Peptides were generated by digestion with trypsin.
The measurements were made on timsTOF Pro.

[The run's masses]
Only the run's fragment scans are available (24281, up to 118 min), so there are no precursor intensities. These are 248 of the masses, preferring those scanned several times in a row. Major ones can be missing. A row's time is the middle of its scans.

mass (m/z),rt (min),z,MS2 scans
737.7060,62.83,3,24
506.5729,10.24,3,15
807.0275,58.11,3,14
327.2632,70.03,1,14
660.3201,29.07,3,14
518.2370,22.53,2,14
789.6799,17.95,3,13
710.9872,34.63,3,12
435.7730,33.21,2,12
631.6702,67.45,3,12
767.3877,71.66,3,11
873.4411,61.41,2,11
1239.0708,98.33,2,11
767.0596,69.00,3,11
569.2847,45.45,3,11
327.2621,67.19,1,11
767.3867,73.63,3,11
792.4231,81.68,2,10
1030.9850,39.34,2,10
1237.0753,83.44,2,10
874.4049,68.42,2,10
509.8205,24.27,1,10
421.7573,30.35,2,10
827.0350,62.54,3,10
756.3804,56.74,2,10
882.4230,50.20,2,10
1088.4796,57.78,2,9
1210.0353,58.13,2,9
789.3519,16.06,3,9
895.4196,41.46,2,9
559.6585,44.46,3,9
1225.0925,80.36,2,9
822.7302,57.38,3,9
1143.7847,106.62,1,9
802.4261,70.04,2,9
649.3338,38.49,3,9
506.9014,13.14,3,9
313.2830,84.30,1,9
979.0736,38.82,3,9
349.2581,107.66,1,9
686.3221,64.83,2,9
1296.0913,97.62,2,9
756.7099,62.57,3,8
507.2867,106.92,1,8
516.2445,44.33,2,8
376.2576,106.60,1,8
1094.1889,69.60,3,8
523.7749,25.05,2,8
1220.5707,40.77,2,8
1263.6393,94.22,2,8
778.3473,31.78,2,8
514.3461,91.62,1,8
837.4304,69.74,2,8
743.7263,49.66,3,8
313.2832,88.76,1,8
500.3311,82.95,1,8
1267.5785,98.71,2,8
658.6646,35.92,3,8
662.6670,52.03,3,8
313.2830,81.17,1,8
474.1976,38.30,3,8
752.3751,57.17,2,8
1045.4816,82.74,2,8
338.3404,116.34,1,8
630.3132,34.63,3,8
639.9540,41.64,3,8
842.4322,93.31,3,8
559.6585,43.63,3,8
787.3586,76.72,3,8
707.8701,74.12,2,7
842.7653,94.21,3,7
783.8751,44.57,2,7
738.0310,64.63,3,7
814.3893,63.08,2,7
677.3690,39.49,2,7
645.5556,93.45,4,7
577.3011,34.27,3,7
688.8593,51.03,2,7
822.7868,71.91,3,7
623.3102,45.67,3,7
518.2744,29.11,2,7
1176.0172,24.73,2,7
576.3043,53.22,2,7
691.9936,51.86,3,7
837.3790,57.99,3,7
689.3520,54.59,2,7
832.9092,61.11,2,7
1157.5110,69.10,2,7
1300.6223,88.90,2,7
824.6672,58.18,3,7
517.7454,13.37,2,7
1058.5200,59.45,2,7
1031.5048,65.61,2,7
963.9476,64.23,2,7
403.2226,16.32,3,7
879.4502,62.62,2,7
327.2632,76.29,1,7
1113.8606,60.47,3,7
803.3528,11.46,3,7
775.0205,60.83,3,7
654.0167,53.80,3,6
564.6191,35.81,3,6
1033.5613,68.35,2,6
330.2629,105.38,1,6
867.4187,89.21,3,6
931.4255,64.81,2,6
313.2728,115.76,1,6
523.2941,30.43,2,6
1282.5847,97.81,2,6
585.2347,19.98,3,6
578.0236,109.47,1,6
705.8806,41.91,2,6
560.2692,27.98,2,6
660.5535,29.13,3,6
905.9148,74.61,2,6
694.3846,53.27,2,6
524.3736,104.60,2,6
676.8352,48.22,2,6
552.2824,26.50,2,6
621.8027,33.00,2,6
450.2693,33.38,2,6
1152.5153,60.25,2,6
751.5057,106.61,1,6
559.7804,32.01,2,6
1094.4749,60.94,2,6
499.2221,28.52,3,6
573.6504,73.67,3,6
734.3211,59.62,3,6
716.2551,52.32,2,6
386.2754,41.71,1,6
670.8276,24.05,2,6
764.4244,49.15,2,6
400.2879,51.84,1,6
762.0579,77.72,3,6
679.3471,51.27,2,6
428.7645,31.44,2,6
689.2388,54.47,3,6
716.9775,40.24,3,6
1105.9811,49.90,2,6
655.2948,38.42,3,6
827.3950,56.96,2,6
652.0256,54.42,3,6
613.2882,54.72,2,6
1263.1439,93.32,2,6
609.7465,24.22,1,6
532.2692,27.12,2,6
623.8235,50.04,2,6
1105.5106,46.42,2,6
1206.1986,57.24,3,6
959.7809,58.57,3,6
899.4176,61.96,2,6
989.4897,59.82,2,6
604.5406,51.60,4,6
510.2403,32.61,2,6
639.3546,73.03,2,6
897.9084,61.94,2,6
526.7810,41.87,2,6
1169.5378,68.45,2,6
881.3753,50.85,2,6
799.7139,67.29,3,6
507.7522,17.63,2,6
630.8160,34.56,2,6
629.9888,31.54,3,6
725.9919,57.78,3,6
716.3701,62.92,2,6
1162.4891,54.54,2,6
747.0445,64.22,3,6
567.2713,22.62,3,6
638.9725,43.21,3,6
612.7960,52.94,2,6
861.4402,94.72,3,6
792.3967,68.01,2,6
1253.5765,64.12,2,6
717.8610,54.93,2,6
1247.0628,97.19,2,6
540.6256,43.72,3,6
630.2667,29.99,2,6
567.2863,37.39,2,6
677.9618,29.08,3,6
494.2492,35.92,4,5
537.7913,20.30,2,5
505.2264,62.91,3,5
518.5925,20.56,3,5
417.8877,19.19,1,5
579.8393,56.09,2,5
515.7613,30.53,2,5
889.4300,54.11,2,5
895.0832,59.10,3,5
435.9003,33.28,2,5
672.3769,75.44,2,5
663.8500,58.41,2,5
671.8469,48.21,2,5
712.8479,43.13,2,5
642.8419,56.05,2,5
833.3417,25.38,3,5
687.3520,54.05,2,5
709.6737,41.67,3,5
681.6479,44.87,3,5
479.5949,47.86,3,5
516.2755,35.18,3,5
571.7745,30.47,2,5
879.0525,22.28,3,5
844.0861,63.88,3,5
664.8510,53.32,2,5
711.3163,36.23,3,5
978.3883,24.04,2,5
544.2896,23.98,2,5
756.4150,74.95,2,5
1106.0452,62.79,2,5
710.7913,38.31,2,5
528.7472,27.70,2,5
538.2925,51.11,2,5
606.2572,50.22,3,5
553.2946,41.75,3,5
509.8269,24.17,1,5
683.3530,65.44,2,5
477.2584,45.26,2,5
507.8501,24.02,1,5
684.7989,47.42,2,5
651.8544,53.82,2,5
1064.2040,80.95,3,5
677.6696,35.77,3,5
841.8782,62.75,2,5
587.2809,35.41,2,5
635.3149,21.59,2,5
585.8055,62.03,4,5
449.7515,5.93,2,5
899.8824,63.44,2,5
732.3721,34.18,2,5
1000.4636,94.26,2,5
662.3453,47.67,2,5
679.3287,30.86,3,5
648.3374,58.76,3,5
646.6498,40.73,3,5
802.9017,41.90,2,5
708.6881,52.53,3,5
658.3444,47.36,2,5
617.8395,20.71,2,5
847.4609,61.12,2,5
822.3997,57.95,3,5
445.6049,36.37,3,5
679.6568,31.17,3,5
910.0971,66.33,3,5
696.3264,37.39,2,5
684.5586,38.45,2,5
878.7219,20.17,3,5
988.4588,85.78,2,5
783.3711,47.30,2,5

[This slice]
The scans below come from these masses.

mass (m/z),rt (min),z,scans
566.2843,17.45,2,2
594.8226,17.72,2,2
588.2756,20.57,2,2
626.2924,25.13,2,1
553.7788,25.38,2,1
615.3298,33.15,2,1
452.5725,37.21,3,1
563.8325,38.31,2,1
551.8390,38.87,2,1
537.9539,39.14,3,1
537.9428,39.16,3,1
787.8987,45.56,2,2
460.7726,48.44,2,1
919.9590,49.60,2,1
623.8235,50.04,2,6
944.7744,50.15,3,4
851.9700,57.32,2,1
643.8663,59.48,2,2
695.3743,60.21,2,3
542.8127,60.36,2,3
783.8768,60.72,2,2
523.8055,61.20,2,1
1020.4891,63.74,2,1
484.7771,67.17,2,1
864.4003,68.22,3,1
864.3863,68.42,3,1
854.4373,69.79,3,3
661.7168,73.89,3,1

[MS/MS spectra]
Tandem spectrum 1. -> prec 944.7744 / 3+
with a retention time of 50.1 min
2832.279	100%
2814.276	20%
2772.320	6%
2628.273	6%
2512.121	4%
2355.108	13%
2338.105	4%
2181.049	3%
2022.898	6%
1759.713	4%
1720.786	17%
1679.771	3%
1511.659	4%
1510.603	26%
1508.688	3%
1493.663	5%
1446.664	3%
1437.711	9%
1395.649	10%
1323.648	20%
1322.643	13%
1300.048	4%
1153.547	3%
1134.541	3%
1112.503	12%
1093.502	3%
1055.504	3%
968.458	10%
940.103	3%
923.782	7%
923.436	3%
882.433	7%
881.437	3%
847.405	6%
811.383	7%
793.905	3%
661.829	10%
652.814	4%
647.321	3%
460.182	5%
Peak identities: 460.182 b5-H2O, 647.321 y6, 652.814 y13-H2O++, 661.829 y13++, 881.437 y8, 923.436 p-CH4SO+++, 968.458 y9, 1055.504 y10, 1093.502 b22++, 1112.503 y11, 1134.541 y22++, 1153.547 b11, 1322.643 y13, 1323.648 y13 isotope, 1395.649 b14, 1437.711 y14, 1446.664 b15-CH4SO, 1493.663 b15-NH3, 1508.688 y15, 1679.771 y17, 1720.786 b17, 2022.898 b21, 2181.049 y21, 2338.105 y23-NH3, 2355.108 y23, 2628.273 y26, 2832.279 p
Sequence: GM(ox)SSVSSVRM(ox)VGNADPIGSSAYNDALSK
Reliability: strong
Other possibilities: -

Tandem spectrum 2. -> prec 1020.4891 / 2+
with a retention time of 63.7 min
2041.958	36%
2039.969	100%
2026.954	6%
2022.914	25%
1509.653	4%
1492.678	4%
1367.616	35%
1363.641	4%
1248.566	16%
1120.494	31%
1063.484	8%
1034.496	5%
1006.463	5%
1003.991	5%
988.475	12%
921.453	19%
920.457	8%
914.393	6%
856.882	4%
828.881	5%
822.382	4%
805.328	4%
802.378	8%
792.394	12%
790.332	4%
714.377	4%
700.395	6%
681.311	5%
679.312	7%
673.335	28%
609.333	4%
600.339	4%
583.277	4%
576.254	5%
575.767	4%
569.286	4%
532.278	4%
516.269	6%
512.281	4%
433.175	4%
Peak identities: 512.281 y5-CH4SO, 532.278 b5, 609.333 y6-CH4SO, 673.335 y6, 679.312 b6, 792.394 b7, 802.378 y7, 856.882 y16++, 914.393 y17++, 920.457 b8, 988.475 y9-H2O, 1006.463 y9, 1034.496 b10, 1063.484 y10, 1120.494 y11, 1248.566 y12, 1367.616 b13
Sequence: VIDGFM(ox)IQGGGFEPGM(ox)QPK
Reliability: very strong
Other possibilities: -

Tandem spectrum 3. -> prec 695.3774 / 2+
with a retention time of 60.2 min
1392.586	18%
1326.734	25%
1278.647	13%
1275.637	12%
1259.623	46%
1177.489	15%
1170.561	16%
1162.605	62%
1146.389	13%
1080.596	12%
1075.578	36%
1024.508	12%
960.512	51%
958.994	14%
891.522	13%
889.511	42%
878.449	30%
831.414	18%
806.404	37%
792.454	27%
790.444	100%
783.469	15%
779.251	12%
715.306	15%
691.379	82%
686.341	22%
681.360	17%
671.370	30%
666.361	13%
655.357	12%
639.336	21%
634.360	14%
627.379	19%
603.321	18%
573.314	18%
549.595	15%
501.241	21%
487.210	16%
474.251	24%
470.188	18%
Peak identities: 627.379 y6-CH4SO, 634.360 y5, 681.360 b7-H2O, 691.379 y6, 790.444 y7, 889.511 y8, 1075.578 y10, 1162.605 y11, 1259.623 y12-NH3
Sequence: INSDAVVGM(ox)LLNK
Reliability: very strong
Other possibilities: -

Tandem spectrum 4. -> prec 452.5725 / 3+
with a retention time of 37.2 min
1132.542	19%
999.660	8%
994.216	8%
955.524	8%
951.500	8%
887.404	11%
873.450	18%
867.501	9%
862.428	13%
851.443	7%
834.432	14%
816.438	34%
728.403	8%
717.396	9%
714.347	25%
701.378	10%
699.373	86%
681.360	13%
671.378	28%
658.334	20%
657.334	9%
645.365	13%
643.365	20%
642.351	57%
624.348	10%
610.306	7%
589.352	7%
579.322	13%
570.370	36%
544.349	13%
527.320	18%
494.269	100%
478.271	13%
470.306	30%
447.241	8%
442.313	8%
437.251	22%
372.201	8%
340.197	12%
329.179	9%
Peak identities: 340.197 b3-NH3, 437.251 y3, 442.313 a4, 470.306 b4, 494.269 y4, 527.320 b5, 624.348 b6-H2O, 642.351 b6, 657.334 y5, 671.378 a7, 681.360 b7-H2O, 699.373 b7, 714.347 y6, 862.428 b8
Sequence: SRLLGDGYGYVR
Reliability: very strong
Other possibilities: -

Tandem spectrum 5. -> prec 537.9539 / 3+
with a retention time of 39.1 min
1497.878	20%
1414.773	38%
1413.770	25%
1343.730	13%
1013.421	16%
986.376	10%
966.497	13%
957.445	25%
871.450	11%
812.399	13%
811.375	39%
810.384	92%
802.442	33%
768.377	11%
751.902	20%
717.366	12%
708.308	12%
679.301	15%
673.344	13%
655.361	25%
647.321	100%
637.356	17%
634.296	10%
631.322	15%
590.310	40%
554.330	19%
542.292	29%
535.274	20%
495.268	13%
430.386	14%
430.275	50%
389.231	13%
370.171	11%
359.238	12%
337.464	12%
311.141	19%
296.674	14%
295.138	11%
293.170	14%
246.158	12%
Peak identities: 246.158 y2, 359.238 y3, 430.275 y4, 554.330 b5, 590.310 y5, 637.356 b6-H2O, 647.321 y6, 655.361 b6, 802.442 b7, 810.384 y7, 957.445 y8
Sequence: IKPSQTFYGC(cam)ALAR
Reliability: strong
Other possibilities: -

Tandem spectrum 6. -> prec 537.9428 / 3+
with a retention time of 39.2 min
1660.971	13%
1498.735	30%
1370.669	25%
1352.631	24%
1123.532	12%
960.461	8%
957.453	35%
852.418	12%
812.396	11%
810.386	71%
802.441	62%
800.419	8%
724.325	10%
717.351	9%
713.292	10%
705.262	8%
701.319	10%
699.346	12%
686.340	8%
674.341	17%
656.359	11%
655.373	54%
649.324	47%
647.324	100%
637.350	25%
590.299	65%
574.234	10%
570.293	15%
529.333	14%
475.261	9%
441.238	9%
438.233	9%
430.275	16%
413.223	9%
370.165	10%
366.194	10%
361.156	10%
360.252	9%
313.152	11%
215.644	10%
Same precursor as scan 5 and at about the same time. Recurring here: scan 5's b6, b7, y4, y5, y6, y7 and y8.
Peak identities: 430.275 y4, 590.299 y5, 647.324 y6, 655.373 b6, 724.325 internal PSQTFY, 802.441 b7, 810.386 y7, 957.453 y8, 1352.631 y12-H2O, 1498.735 y13
Sequence: IKPSQTFYGC(cam)ALAR
Reliability: very strong
Other possibilities: -

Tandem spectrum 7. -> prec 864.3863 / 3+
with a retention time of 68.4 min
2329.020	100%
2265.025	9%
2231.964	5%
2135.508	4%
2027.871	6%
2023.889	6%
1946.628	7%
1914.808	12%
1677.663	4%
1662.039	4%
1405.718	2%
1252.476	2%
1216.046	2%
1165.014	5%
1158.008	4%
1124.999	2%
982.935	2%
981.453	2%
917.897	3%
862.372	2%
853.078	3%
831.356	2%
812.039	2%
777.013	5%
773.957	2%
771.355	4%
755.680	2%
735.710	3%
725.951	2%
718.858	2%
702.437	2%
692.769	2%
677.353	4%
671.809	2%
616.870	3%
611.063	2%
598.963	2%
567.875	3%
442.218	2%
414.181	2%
Peak identities: 677.353 b6, 777.013 y20+++, 1165.014 y20++, 1914.808 y16, 2027.871 y17, 2231.964 y19, 2265.025 y20-CH4SO, 2329.020 y20
Sequence: VYPGFIQLSGFM(ox)SMNM(diox)DNHINK
Reliability: very weak
Other possibilities: VYPGFIQLSGFM(ox)SM(diox)NMDNHINK (very weak); VYPGFIQLSGFMSM(diox)NM(ox)DNHINK (very weak)

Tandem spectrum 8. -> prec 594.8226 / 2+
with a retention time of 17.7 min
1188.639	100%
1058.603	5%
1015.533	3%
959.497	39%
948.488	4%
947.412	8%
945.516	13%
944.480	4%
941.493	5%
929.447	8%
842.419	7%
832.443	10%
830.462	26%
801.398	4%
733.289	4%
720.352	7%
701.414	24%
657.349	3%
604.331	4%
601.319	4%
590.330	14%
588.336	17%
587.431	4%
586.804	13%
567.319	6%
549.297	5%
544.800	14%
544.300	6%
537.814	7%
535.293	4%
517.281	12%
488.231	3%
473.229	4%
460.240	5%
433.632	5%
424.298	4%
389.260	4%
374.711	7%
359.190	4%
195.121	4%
Peak identities: 359.190 b3, 460.240 a4, 488.231 b4, 535.293 y10-H2O++, 544.300 y10++, 588.336 y6, 601.319 b5, 701.414 y7, 801.398 b7, 830.462 y8, 929.447 b9, 941.493 y9-H2O, 959.497 y9, 1188.639 p
Sequence: TKEELAEAGIK
Reliability: very strong
Other possibilities: -

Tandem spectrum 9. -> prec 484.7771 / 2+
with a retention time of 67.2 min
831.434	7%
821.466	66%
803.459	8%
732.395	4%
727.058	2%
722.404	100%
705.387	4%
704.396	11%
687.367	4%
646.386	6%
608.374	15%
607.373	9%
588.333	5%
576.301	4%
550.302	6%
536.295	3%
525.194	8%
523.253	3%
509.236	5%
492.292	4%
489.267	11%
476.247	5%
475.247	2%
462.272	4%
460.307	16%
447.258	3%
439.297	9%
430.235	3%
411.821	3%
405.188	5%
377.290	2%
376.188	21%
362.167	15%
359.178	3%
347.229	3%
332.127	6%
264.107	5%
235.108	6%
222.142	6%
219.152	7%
Peak identities: 222.142 y4-NH3++, 347.229 y3, 362.167 b3, 460.307 y4, 475.247 internal VDFL, 489.267 internal DFLL, 509.236 b4, 607.373 y5, 704.396 y6-H2O, 722.404 y6, 803.459 y7-H2O, 821.466 y7
Sequence: FVDFLLSK
Reliability: very strong
Other possibilities: -

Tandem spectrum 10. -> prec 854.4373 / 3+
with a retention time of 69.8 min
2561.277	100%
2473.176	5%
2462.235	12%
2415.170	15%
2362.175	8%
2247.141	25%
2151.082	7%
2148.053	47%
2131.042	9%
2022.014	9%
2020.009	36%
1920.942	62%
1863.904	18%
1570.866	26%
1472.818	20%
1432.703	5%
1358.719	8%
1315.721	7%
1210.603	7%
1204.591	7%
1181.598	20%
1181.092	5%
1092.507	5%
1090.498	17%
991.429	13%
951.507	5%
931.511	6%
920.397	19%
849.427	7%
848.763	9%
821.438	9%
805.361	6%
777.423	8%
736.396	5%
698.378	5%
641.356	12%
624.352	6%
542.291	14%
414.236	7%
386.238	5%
Peak identities: 386.238 a4, 414.236 b4, 542.291 b5, 641.356 b6, 698.378 b7, 736.396 b13++, 777.423 b8-H2O, 805.361 y7, 821.438 b15++, 848.763 p-NH3+++, 920.397 y8, 991.429 y9, 1090.498 y10, 1181.092 y21++, 1358.719 b12, 1570.866 b14, 1863.904 y16, 1920.942 y17, 2020.009 y18, 2131.042 b19-NH3, 2148.053 b19, 2247.141 y20, 2415.170 b22, 2462.235 y22, 2561.277 p
Sequence: VTNVQVGPRPYFLVADM(ox)DEGPLK
Reliability: very strong
Other possibilities: -

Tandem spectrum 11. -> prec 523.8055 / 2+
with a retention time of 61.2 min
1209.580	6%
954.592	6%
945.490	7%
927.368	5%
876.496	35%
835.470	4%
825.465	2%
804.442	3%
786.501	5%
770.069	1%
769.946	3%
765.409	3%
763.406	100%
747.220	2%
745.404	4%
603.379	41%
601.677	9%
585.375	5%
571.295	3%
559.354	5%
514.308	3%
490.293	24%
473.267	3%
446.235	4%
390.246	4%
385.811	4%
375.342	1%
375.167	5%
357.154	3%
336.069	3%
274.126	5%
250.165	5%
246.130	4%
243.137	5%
Peak identities: 375.167 internal C(cam)LT, 473.267 y4-NH3, 490.293 y4, 585.375 y5-H2O, 603.379 y5, 745.404 y6-H2O, 763.406 y6, 876.496 y7
Sequence: GLIC(cam)LTLTR
Reliability: very strong
Other possibilities: -

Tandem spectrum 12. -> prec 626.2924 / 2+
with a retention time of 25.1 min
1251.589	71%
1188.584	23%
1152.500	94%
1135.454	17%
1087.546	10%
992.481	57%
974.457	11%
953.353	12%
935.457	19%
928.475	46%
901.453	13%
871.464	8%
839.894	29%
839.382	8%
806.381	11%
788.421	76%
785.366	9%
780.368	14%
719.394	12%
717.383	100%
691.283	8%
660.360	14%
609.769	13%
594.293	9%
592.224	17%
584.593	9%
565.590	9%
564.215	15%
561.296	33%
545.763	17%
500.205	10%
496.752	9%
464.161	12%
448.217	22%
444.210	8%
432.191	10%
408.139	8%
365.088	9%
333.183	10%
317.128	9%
Peak identities: none
Sequence: none found

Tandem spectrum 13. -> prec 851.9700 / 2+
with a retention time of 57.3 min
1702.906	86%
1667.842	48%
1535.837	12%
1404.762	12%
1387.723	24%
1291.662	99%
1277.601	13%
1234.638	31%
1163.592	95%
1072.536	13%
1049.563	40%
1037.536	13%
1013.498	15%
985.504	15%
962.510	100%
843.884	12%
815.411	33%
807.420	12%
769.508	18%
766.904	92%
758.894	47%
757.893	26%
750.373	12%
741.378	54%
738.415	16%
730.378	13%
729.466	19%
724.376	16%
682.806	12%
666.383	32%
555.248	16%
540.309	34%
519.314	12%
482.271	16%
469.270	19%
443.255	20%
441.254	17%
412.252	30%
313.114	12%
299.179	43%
Peak identities: 412.252 b4, 469.270 b5, 519.314 y5, 540.309 b6, 666.383 y6, 724.376 b8-NH3, 741.378 b8, 757.893 y15-H2O++, 766.904 y15++, 807.420 y16-H2O++, 1037.536 b11, 1049.563 y10, 1163.592 y11, 1234.638 y12, 1291.662 y13, 1387.723 y14-NH3, 1404.762 y14, 1702.906 p
Sequence: AVQLGANSPQAFTTLGK
Reliability: strong
Other possibilities: -

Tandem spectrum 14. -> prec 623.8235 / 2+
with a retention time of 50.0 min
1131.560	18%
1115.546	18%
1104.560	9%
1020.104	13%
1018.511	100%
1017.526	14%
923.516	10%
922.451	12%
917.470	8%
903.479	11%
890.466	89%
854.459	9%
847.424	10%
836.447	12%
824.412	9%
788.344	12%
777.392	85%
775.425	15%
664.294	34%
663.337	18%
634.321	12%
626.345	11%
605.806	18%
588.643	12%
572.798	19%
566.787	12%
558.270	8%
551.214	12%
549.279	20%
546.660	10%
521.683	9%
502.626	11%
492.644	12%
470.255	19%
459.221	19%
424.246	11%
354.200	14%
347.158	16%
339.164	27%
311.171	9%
Peak identities: 339.164 b4-H2O, 470.255 b5, 549.279 y4, 664.294 y5, 777.392 y6, 836.447 b8-H2O, 854.459 b8, 890.466 y7, 1017.526 b9, 1018.511 y9, 1131.560 b10
Sequence: EVGAILDRYNP
Reliability: very strong
Other possibilities: -

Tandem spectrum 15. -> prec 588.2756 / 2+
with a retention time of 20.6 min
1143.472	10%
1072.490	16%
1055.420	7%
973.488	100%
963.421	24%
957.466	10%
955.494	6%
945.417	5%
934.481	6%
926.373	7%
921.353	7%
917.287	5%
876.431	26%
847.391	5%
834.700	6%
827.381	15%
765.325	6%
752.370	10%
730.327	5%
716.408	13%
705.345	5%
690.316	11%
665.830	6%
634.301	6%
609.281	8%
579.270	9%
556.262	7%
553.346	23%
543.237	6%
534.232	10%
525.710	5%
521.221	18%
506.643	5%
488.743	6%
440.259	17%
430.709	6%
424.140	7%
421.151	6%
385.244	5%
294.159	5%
Peak identities: 421.151 internal PC(cam)Y, 440.259 y4, 534.232 internal PC(cam)YI, 553.346 y5, 579.270 p-H2O++, 716.408 y6, 876.431 y7, 973.488 y8
Sequence: DSPC(cam)YIGVHK
Reliability: very strong
Other possibilities: -

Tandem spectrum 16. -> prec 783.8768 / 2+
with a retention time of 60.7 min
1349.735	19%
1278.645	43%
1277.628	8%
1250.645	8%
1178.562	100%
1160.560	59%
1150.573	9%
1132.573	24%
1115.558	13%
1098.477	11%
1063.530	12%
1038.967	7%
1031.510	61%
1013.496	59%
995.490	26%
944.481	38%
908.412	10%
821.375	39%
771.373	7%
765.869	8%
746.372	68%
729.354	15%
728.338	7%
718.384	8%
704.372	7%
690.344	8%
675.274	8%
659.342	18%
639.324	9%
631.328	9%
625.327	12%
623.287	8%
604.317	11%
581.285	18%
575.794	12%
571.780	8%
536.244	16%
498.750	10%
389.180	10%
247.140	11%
Peak identities: none
Sequence: unassigned

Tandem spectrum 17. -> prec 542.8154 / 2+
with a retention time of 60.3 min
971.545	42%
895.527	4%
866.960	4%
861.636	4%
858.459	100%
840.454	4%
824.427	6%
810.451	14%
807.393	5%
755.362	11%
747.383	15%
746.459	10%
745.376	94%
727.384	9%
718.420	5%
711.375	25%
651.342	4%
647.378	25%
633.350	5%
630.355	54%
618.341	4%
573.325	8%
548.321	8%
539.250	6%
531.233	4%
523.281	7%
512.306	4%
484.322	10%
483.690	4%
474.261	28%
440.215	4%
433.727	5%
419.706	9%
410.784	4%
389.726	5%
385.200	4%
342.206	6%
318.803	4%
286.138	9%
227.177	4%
Peak identities: 227.177 b2, 286.138 internal LDG, 474.261 y4, 512.306 b5, 573.325 y5, 630.355 y6, 727.384 y7-H2O, 745.376 y7, 840.454 y8-H2O, 858.459 y8, 971.545 y9
Sequence: LLLDGVGIER
Reliability: very strong
Other possibilities: -

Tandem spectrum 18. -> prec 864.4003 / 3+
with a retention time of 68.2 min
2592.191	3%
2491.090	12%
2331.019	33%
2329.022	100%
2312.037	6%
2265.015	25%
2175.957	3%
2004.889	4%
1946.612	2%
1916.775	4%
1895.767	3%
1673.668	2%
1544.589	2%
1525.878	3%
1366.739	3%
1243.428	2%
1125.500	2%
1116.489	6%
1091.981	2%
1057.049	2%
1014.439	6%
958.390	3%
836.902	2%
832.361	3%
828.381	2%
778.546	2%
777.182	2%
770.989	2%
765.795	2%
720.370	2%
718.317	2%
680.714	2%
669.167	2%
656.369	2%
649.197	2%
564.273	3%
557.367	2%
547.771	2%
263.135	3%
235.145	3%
Peak identities: 235.145 a2, 263.135 b2, 564.273 b5, 656.369 internal PGFIQL, 1014.439 y17++, 1116.489 y19++, 1673.668 y14, 2265.015 y20-CH4SO, 2312.037 y20-NH3, 2329.022 y20, 2331.019 b20
Sequence: VYPGFIQLSGFM(diox)SMNM(ox)DNHINK
Reliability: very weak
Other possibilities: VYPGFIQLSGFM(ox)SM(diox)NMDNHINK (very weak); VYPGFIQLSGFMSM(diox)NM(ox)DNHINK (very weak)

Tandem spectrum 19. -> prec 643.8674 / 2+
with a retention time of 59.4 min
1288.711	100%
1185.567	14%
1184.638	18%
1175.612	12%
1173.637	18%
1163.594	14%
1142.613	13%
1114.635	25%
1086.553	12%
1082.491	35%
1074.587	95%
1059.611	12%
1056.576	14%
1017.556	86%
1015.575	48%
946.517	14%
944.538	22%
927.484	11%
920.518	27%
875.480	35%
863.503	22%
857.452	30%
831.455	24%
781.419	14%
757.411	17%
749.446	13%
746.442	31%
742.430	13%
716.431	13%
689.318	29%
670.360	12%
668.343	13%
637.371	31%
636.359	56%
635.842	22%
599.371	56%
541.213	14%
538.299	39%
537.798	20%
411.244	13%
Peak identities: 537.798 y11++, 538.299 b6, 636.359 y6, 749.446 y7, 781.419 b8-NH3, 863.503 y8, 920.518 y9, 1017.556 y10, 1056.576 y11-H2O, 1074.587 y11, 1173.637 y12
Sequence: IVGPGNIFVATAK
Reliability: very strong
Other possibilities: -

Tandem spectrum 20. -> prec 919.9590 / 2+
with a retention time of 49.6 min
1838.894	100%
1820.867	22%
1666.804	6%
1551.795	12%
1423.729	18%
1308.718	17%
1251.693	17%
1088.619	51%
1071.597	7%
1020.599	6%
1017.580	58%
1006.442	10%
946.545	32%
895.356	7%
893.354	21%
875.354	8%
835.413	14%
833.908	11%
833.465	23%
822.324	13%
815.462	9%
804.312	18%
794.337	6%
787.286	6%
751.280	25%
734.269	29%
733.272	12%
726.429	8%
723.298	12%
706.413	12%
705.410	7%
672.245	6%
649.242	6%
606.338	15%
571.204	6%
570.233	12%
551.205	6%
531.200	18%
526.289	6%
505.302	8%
Peak identities: 505.302 y5, 531.200 b5, 571.204 b6-NH3, 606.338 y6, 705.410 y7, 733.272 b7-H2O, 734.269 b7-NH3, 751.280 b7, 804.312 b8-H2O, 815.462 y8-H2O, 822.324 b8, 833.465 y8, 833.908 y16++, 875.354 b9-H2O, 893.354 b9, 946.545 y9, 1006.442 b10, 1017.580 y10, 1071.597 y11-NH3, 1088.619 y11, 1251.693 y12, 1308.718 y13, 1423.729 y14, 1551.795 y15, 1666.804 y16, 1838.894 p
Sequence: TADQDGYAAIQVTTGTVK
Reliability: very strong
Other possibilities: -

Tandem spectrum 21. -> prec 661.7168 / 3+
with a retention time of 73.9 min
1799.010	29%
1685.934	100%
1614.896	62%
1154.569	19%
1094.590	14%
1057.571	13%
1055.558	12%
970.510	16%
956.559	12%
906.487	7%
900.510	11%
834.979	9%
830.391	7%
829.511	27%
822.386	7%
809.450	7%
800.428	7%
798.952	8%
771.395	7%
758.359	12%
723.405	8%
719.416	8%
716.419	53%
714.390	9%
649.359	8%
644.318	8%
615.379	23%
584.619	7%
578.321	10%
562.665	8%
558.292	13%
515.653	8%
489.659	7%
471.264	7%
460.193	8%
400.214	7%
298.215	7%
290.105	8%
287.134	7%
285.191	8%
Peak identities: 287.134 internal TAGG, 298.215 b3, 578.321 y12-NH3++, 615.379 y7, 714.390 y15-NH3++, 716.419 y8, 798.952 y17-H2O++, 829.511 y9, 956.559 y20++, 1055.558 b11, 1614.896 y17, 1685.934 y18, 1799.010 y19
Sequence: ALIAGISKGDEVLTAGGILGK
Reliability: strong
Other possibilities: -

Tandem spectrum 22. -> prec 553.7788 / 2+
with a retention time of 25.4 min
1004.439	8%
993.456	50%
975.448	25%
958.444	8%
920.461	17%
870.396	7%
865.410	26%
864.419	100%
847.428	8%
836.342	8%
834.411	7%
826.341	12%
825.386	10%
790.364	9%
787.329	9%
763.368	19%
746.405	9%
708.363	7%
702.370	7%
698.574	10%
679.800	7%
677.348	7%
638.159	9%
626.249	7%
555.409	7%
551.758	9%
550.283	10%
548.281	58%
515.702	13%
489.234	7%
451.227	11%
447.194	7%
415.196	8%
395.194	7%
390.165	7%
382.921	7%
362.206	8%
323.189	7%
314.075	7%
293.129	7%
Peak identities: 451.227 y3, 548.281 y4, 763.368 y6, 864.419 y7, 975.448 y8-H2O, 993.456 y8
Sequence: IETSQPEFR
Reliability: very strong
Other possibilities: -

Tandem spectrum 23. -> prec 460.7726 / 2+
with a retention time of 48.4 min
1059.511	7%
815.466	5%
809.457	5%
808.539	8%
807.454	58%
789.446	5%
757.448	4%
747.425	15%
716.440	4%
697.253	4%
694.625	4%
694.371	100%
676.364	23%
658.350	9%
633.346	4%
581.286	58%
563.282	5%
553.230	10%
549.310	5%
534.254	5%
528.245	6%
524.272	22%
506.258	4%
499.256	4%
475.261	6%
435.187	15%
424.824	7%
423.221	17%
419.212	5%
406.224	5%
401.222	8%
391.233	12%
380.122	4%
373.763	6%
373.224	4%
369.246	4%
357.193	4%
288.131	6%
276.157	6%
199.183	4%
Peak identities: 199.183 a2, 276.157 y2, 423.221 y3, 435.187 internal GTFE, 506.258 y4-H2O, 524.272 y4, 563.282 y5-H2O, 581.286 y5, 676.364 y6-H2O, 694.371 y6, 789.446 y7-H2O, 807.454 y7
Sequence: LILGTFEK
Reliability: very strong
Other possibilities: -

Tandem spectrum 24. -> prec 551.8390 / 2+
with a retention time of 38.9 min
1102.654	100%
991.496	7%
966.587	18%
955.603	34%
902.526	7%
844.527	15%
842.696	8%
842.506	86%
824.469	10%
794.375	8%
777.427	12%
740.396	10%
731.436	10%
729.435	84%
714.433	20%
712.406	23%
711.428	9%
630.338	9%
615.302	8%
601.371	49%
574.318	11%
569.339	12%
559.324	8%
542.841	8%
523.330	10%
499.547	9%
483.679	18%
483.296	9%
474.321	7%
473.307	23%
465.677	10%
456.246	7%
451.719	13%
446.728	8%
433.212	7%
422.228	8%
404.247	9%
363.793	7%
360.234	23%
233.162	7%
Peak identities: 233.162 a2, 360.234 y3, 601.371 y5, 712.406 y6-NH3, 729.435 y6, 842.506 y7, 955.603 y8
Sequence: FLLQQLGRK
Reliability: very strong
Other possibilities: -

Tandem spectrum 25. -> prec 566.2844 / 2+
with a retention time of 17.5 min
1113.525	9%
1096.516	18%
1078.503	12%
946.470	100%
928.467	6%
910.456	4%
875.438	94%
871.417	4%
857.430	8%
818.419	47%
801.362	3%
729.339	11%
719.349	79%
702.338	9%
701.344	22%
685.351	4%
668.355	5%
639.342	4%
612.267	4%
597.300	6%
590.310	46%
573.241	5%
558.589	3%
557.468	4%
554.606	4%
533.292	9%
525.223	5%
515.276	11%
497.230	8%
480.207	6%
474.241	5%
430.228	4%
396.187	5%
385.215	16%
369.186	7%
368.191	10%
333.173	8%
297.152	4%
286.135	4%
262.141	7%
Peak identities: 262.141 y2, 286.135 internal GVE, 333.173 y3, 396.187 b5-NH3, 515.276 y5-H2O, 525.223 b6-NH3, 533.292 y5, 590.310 y6, 701.344 y7-H2O, 719.349 y7, 818.419 y8, 857.430 y9-H2O, 875.438 y9, 928.467 y10-H2O, 946.470 y10
Sequence: GQAGVEGSLADK
Reliability: very strong
Other possibilities: -

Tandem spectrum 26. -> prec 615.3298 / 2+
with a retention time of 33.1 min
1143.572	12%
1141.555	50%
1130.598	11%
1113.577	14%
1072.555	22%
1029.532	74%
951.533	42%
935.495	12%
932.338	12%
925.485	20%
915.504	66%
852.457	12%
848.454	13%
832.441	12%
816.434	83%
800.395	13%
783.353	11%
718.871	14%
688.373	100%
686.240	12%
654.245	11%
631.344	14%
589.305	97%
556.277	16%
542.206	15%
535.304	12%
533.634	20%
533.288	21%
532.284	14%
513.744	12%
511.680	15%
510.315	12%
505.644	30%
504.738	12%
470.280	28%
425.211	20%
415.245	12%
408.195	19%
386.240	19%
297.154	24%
Against scan 10, this peptide measures about 1331.65 Da lighter. Moved by the same mass: scan 10's y17 to 589.305 (y5 here), y18 to 688.373 (y6 here), y20 to 915.504 (y8 here), y22 to 1130.598 (y10 here).
Peak identities: 297.154 b3-H2O, 532.284 y4, 589.305 y5, 688.373 y6, 816.434 y7, 915.504 y8, 951.533 b9, 1029.532 y9, 1113.577 y10-NH3, 1130.598 y10
Sequence: VTNVQVGPRPY
Reliability: very strong
Other possibilities: -

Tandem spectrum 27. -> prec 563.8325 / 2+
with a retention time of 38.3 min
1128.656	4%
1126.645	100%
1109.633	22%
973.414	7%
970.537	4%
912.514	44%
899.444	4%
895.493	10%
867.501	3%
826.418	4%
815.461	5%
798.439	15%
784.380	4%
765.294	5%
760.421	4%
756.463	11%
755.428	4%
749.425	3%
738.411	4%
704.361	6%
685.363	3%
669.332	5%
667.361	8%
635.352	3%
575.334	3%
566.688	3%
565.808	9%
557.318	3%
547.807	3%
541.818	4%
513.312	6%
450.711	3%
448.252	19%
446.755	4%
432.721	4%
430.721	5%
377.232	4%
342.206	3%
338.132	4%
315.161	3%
Peak identities: 448.252 y7-NH3++, 513.312 y8++, 685.363 y5-NH3, 738.411 internal PLEELR, 798.439 y6-NH3, 815.461 y6, 895.493 y7-NH3, 912.514 y7
Sequence: TLPLEELRR
Reliability: moderate
Other possibilities: -

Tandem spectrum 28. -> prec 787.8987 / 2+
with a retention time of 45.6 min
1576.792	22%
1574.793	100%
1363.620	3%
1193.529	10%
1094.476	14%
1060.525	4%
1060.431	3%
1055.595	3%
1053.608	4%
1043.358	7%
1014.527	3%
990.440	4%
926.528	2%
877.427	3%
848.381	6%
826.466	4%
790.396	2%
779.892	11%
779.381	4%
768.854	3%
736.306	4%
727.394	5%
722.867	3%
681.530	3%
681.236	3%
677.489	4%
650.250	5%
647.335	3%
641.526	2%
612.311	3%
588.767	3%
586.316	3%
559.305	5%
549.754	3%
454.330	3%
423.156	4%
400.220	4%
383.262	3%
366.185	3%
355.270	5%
Peak identities: 650.250 b6, 779.381 p-NH3++, 826.466 y7, 848.381 b8, 1053.608 y9, 1574.793 p
Sequence: (pyro)-QSDHAQVVVDIQPR
Reliability: strong
Other possibilities: -

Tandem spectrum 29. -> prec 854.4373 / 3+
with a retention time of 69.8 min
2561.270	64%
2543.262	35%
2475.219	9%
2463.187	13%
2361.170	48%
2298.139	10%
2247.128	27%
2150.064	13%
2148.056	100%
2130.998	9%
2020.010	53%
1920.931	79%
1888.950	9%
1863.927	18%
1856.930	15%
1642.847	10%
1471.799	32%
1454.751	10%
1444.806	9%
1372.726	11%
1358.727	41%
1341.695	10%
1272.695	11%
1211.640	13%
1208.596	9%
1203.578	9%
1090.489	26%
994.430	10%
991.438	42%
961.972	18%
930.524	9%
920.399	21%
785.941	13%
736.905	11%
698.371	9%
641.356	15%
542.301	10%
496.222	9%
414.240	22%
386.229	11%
The same precursor as scan 10 and at about the same time. The peaks in common include that scan's b19, y8, y9, y10, y16, y17, y18 and y20.
Peak identities: 414.240 b4, 496.222 y9++, 542.301 b5, 641.356 b6, 698.371 b7, 785.941 b14++, 920.399 y8, 991.438 y9, 1090.489 y10, 1203.578 y11, 1211.640 b11, 1341.695 b12-NH3, 1358.727 b12, 1454.751 b13-NH3, 1471.799 b13, 1863.927 y16, 1920.931 y17, 2020.010 y18, 2130.998 b19-NH3, 2148.056 b19, 2247.128 y20, 2361.170 y21
Sequence: VTNVQVGPRPYFLVADM(ox)DEGPLK
Reliability: very strong
Other possibilities: -

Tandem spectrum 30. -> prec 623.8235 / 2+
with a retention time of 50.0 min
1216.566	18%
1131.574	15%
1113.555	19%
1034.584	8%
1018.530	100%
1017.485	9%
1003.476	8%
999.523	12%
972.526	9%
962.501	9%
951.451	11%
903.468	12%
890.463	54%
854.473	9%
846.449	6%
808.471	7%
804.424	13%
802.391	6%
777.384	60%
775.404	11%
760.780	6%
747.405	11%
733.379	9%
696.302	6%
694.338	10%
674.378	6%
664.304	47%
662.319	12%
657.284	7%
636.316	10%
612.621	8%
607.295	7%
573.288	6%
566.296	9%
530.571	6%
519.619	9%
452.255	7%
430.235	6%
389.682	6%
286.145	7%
The same precursor as scan 14 and at about the same time. Shared peaks include that scan's b8, b10, y5, y6, y7 and y9.
Peak identities: 286.145 b3, 452.255 b5-H2O, 566.296 b10++, 664.304 y5, 777.384 y6, 854.473 b8, 890.463 y7, 999.523 b9-H2O, 1018.530 y9, 1113.555 b10-H2O, 1131.574 b10
Sequence: EVGAILDRYNP
Reliability: very strong
Other possibilities: -

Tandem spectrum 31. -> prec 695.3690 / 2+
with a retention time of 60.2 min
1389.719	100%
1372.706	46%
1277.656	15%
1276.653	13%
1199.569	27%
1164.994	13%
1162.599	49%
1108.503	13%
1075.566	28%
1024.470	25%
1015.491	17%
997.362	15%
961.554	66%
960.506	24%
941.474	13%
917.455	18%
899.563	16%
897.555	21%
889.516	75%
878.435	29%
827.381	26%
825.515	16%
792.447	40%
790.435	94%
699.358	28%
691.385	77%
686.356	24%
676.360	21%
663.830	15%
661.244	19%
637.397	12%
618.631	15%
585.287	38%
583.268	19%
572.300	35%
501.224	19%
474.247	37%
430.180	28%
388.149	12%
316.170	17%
The same precursor as scan 3 and at about the same time. Recurring here: scan 3's y6, y7, y8, y10 and y11.
Peak identities: 430.180 b4, 501.224 b5, 583.268 b6-NH3, 686.356 p-H2O++, 691.385 y6, 699.358 b7, 790.435 y7, 889.516 y8, 1075.566 y10, 1162.599 y11, 1276.653 y12, 1277.656 y12 isotope, 1389.719 p
Sequence: INSDAVVGM(ox)LLNK
Reliability: very strong
Other possibilities: -

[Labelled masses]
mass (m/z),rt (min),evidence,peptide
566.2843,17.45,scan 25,GQAGVEGSLADK
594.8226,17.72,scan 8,TKEELAEAGIK
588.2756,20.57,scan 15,DSPC(cam)YIGVHK
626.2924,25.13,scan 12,not assigned
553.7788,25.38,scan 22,IETSQPEFR
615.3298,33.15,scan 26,VTNVQVGPRPY
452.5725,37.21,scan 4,SRLLGDGYGYVR
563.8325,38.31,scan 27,TLPLEELRR (uncertain)
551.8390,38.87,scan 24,FLLQQLGRK
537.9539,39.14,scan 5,IKPSQTFYGC(cam)ALAR
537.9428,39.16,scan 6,IKPSQTFYGC(cam)ALAR
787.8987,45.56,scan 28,(pyro)-QSDHAQVVVDIQPR
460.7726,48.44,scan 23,LILGTFEK
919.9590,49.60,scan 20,TADQDGYAAIQVTTGTVK
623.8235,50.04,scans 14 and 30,EVGAILDRYNP
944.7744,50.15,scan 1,GM(ox)SSVSSVRM(ox)VGNADPIGSSAYNDALSK
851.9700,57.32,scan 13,AVQLGANSPQAFTTLGK
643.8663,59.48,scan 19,IVGPGNIFVATAK
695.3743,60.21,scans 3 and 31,INSDAVVGM(ox)LLNK
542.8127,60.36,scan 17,LLLDGVGIER
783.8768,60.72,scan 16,not assigned
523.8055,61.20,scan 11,GLIC(cam)LTLTR
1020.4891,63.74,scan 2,VIDGFM(ox)IQGGGFEPGM(ox)QPK
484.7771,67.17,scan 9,FVDFLLSK
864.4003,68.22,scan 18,VYPGFIQLSGFM(diox)SMNM(ox)DNHINK (only a guess)
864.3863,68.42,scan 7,VYPGFIQLSGFM(ox)SMNM(diox)DNHINK (only a guess)
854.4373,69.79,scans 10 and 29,VTNVQVGPRPYFLVADM(ox)DEGPLK
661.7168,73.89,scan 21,ALIAGISKGDEVLTAGGILGK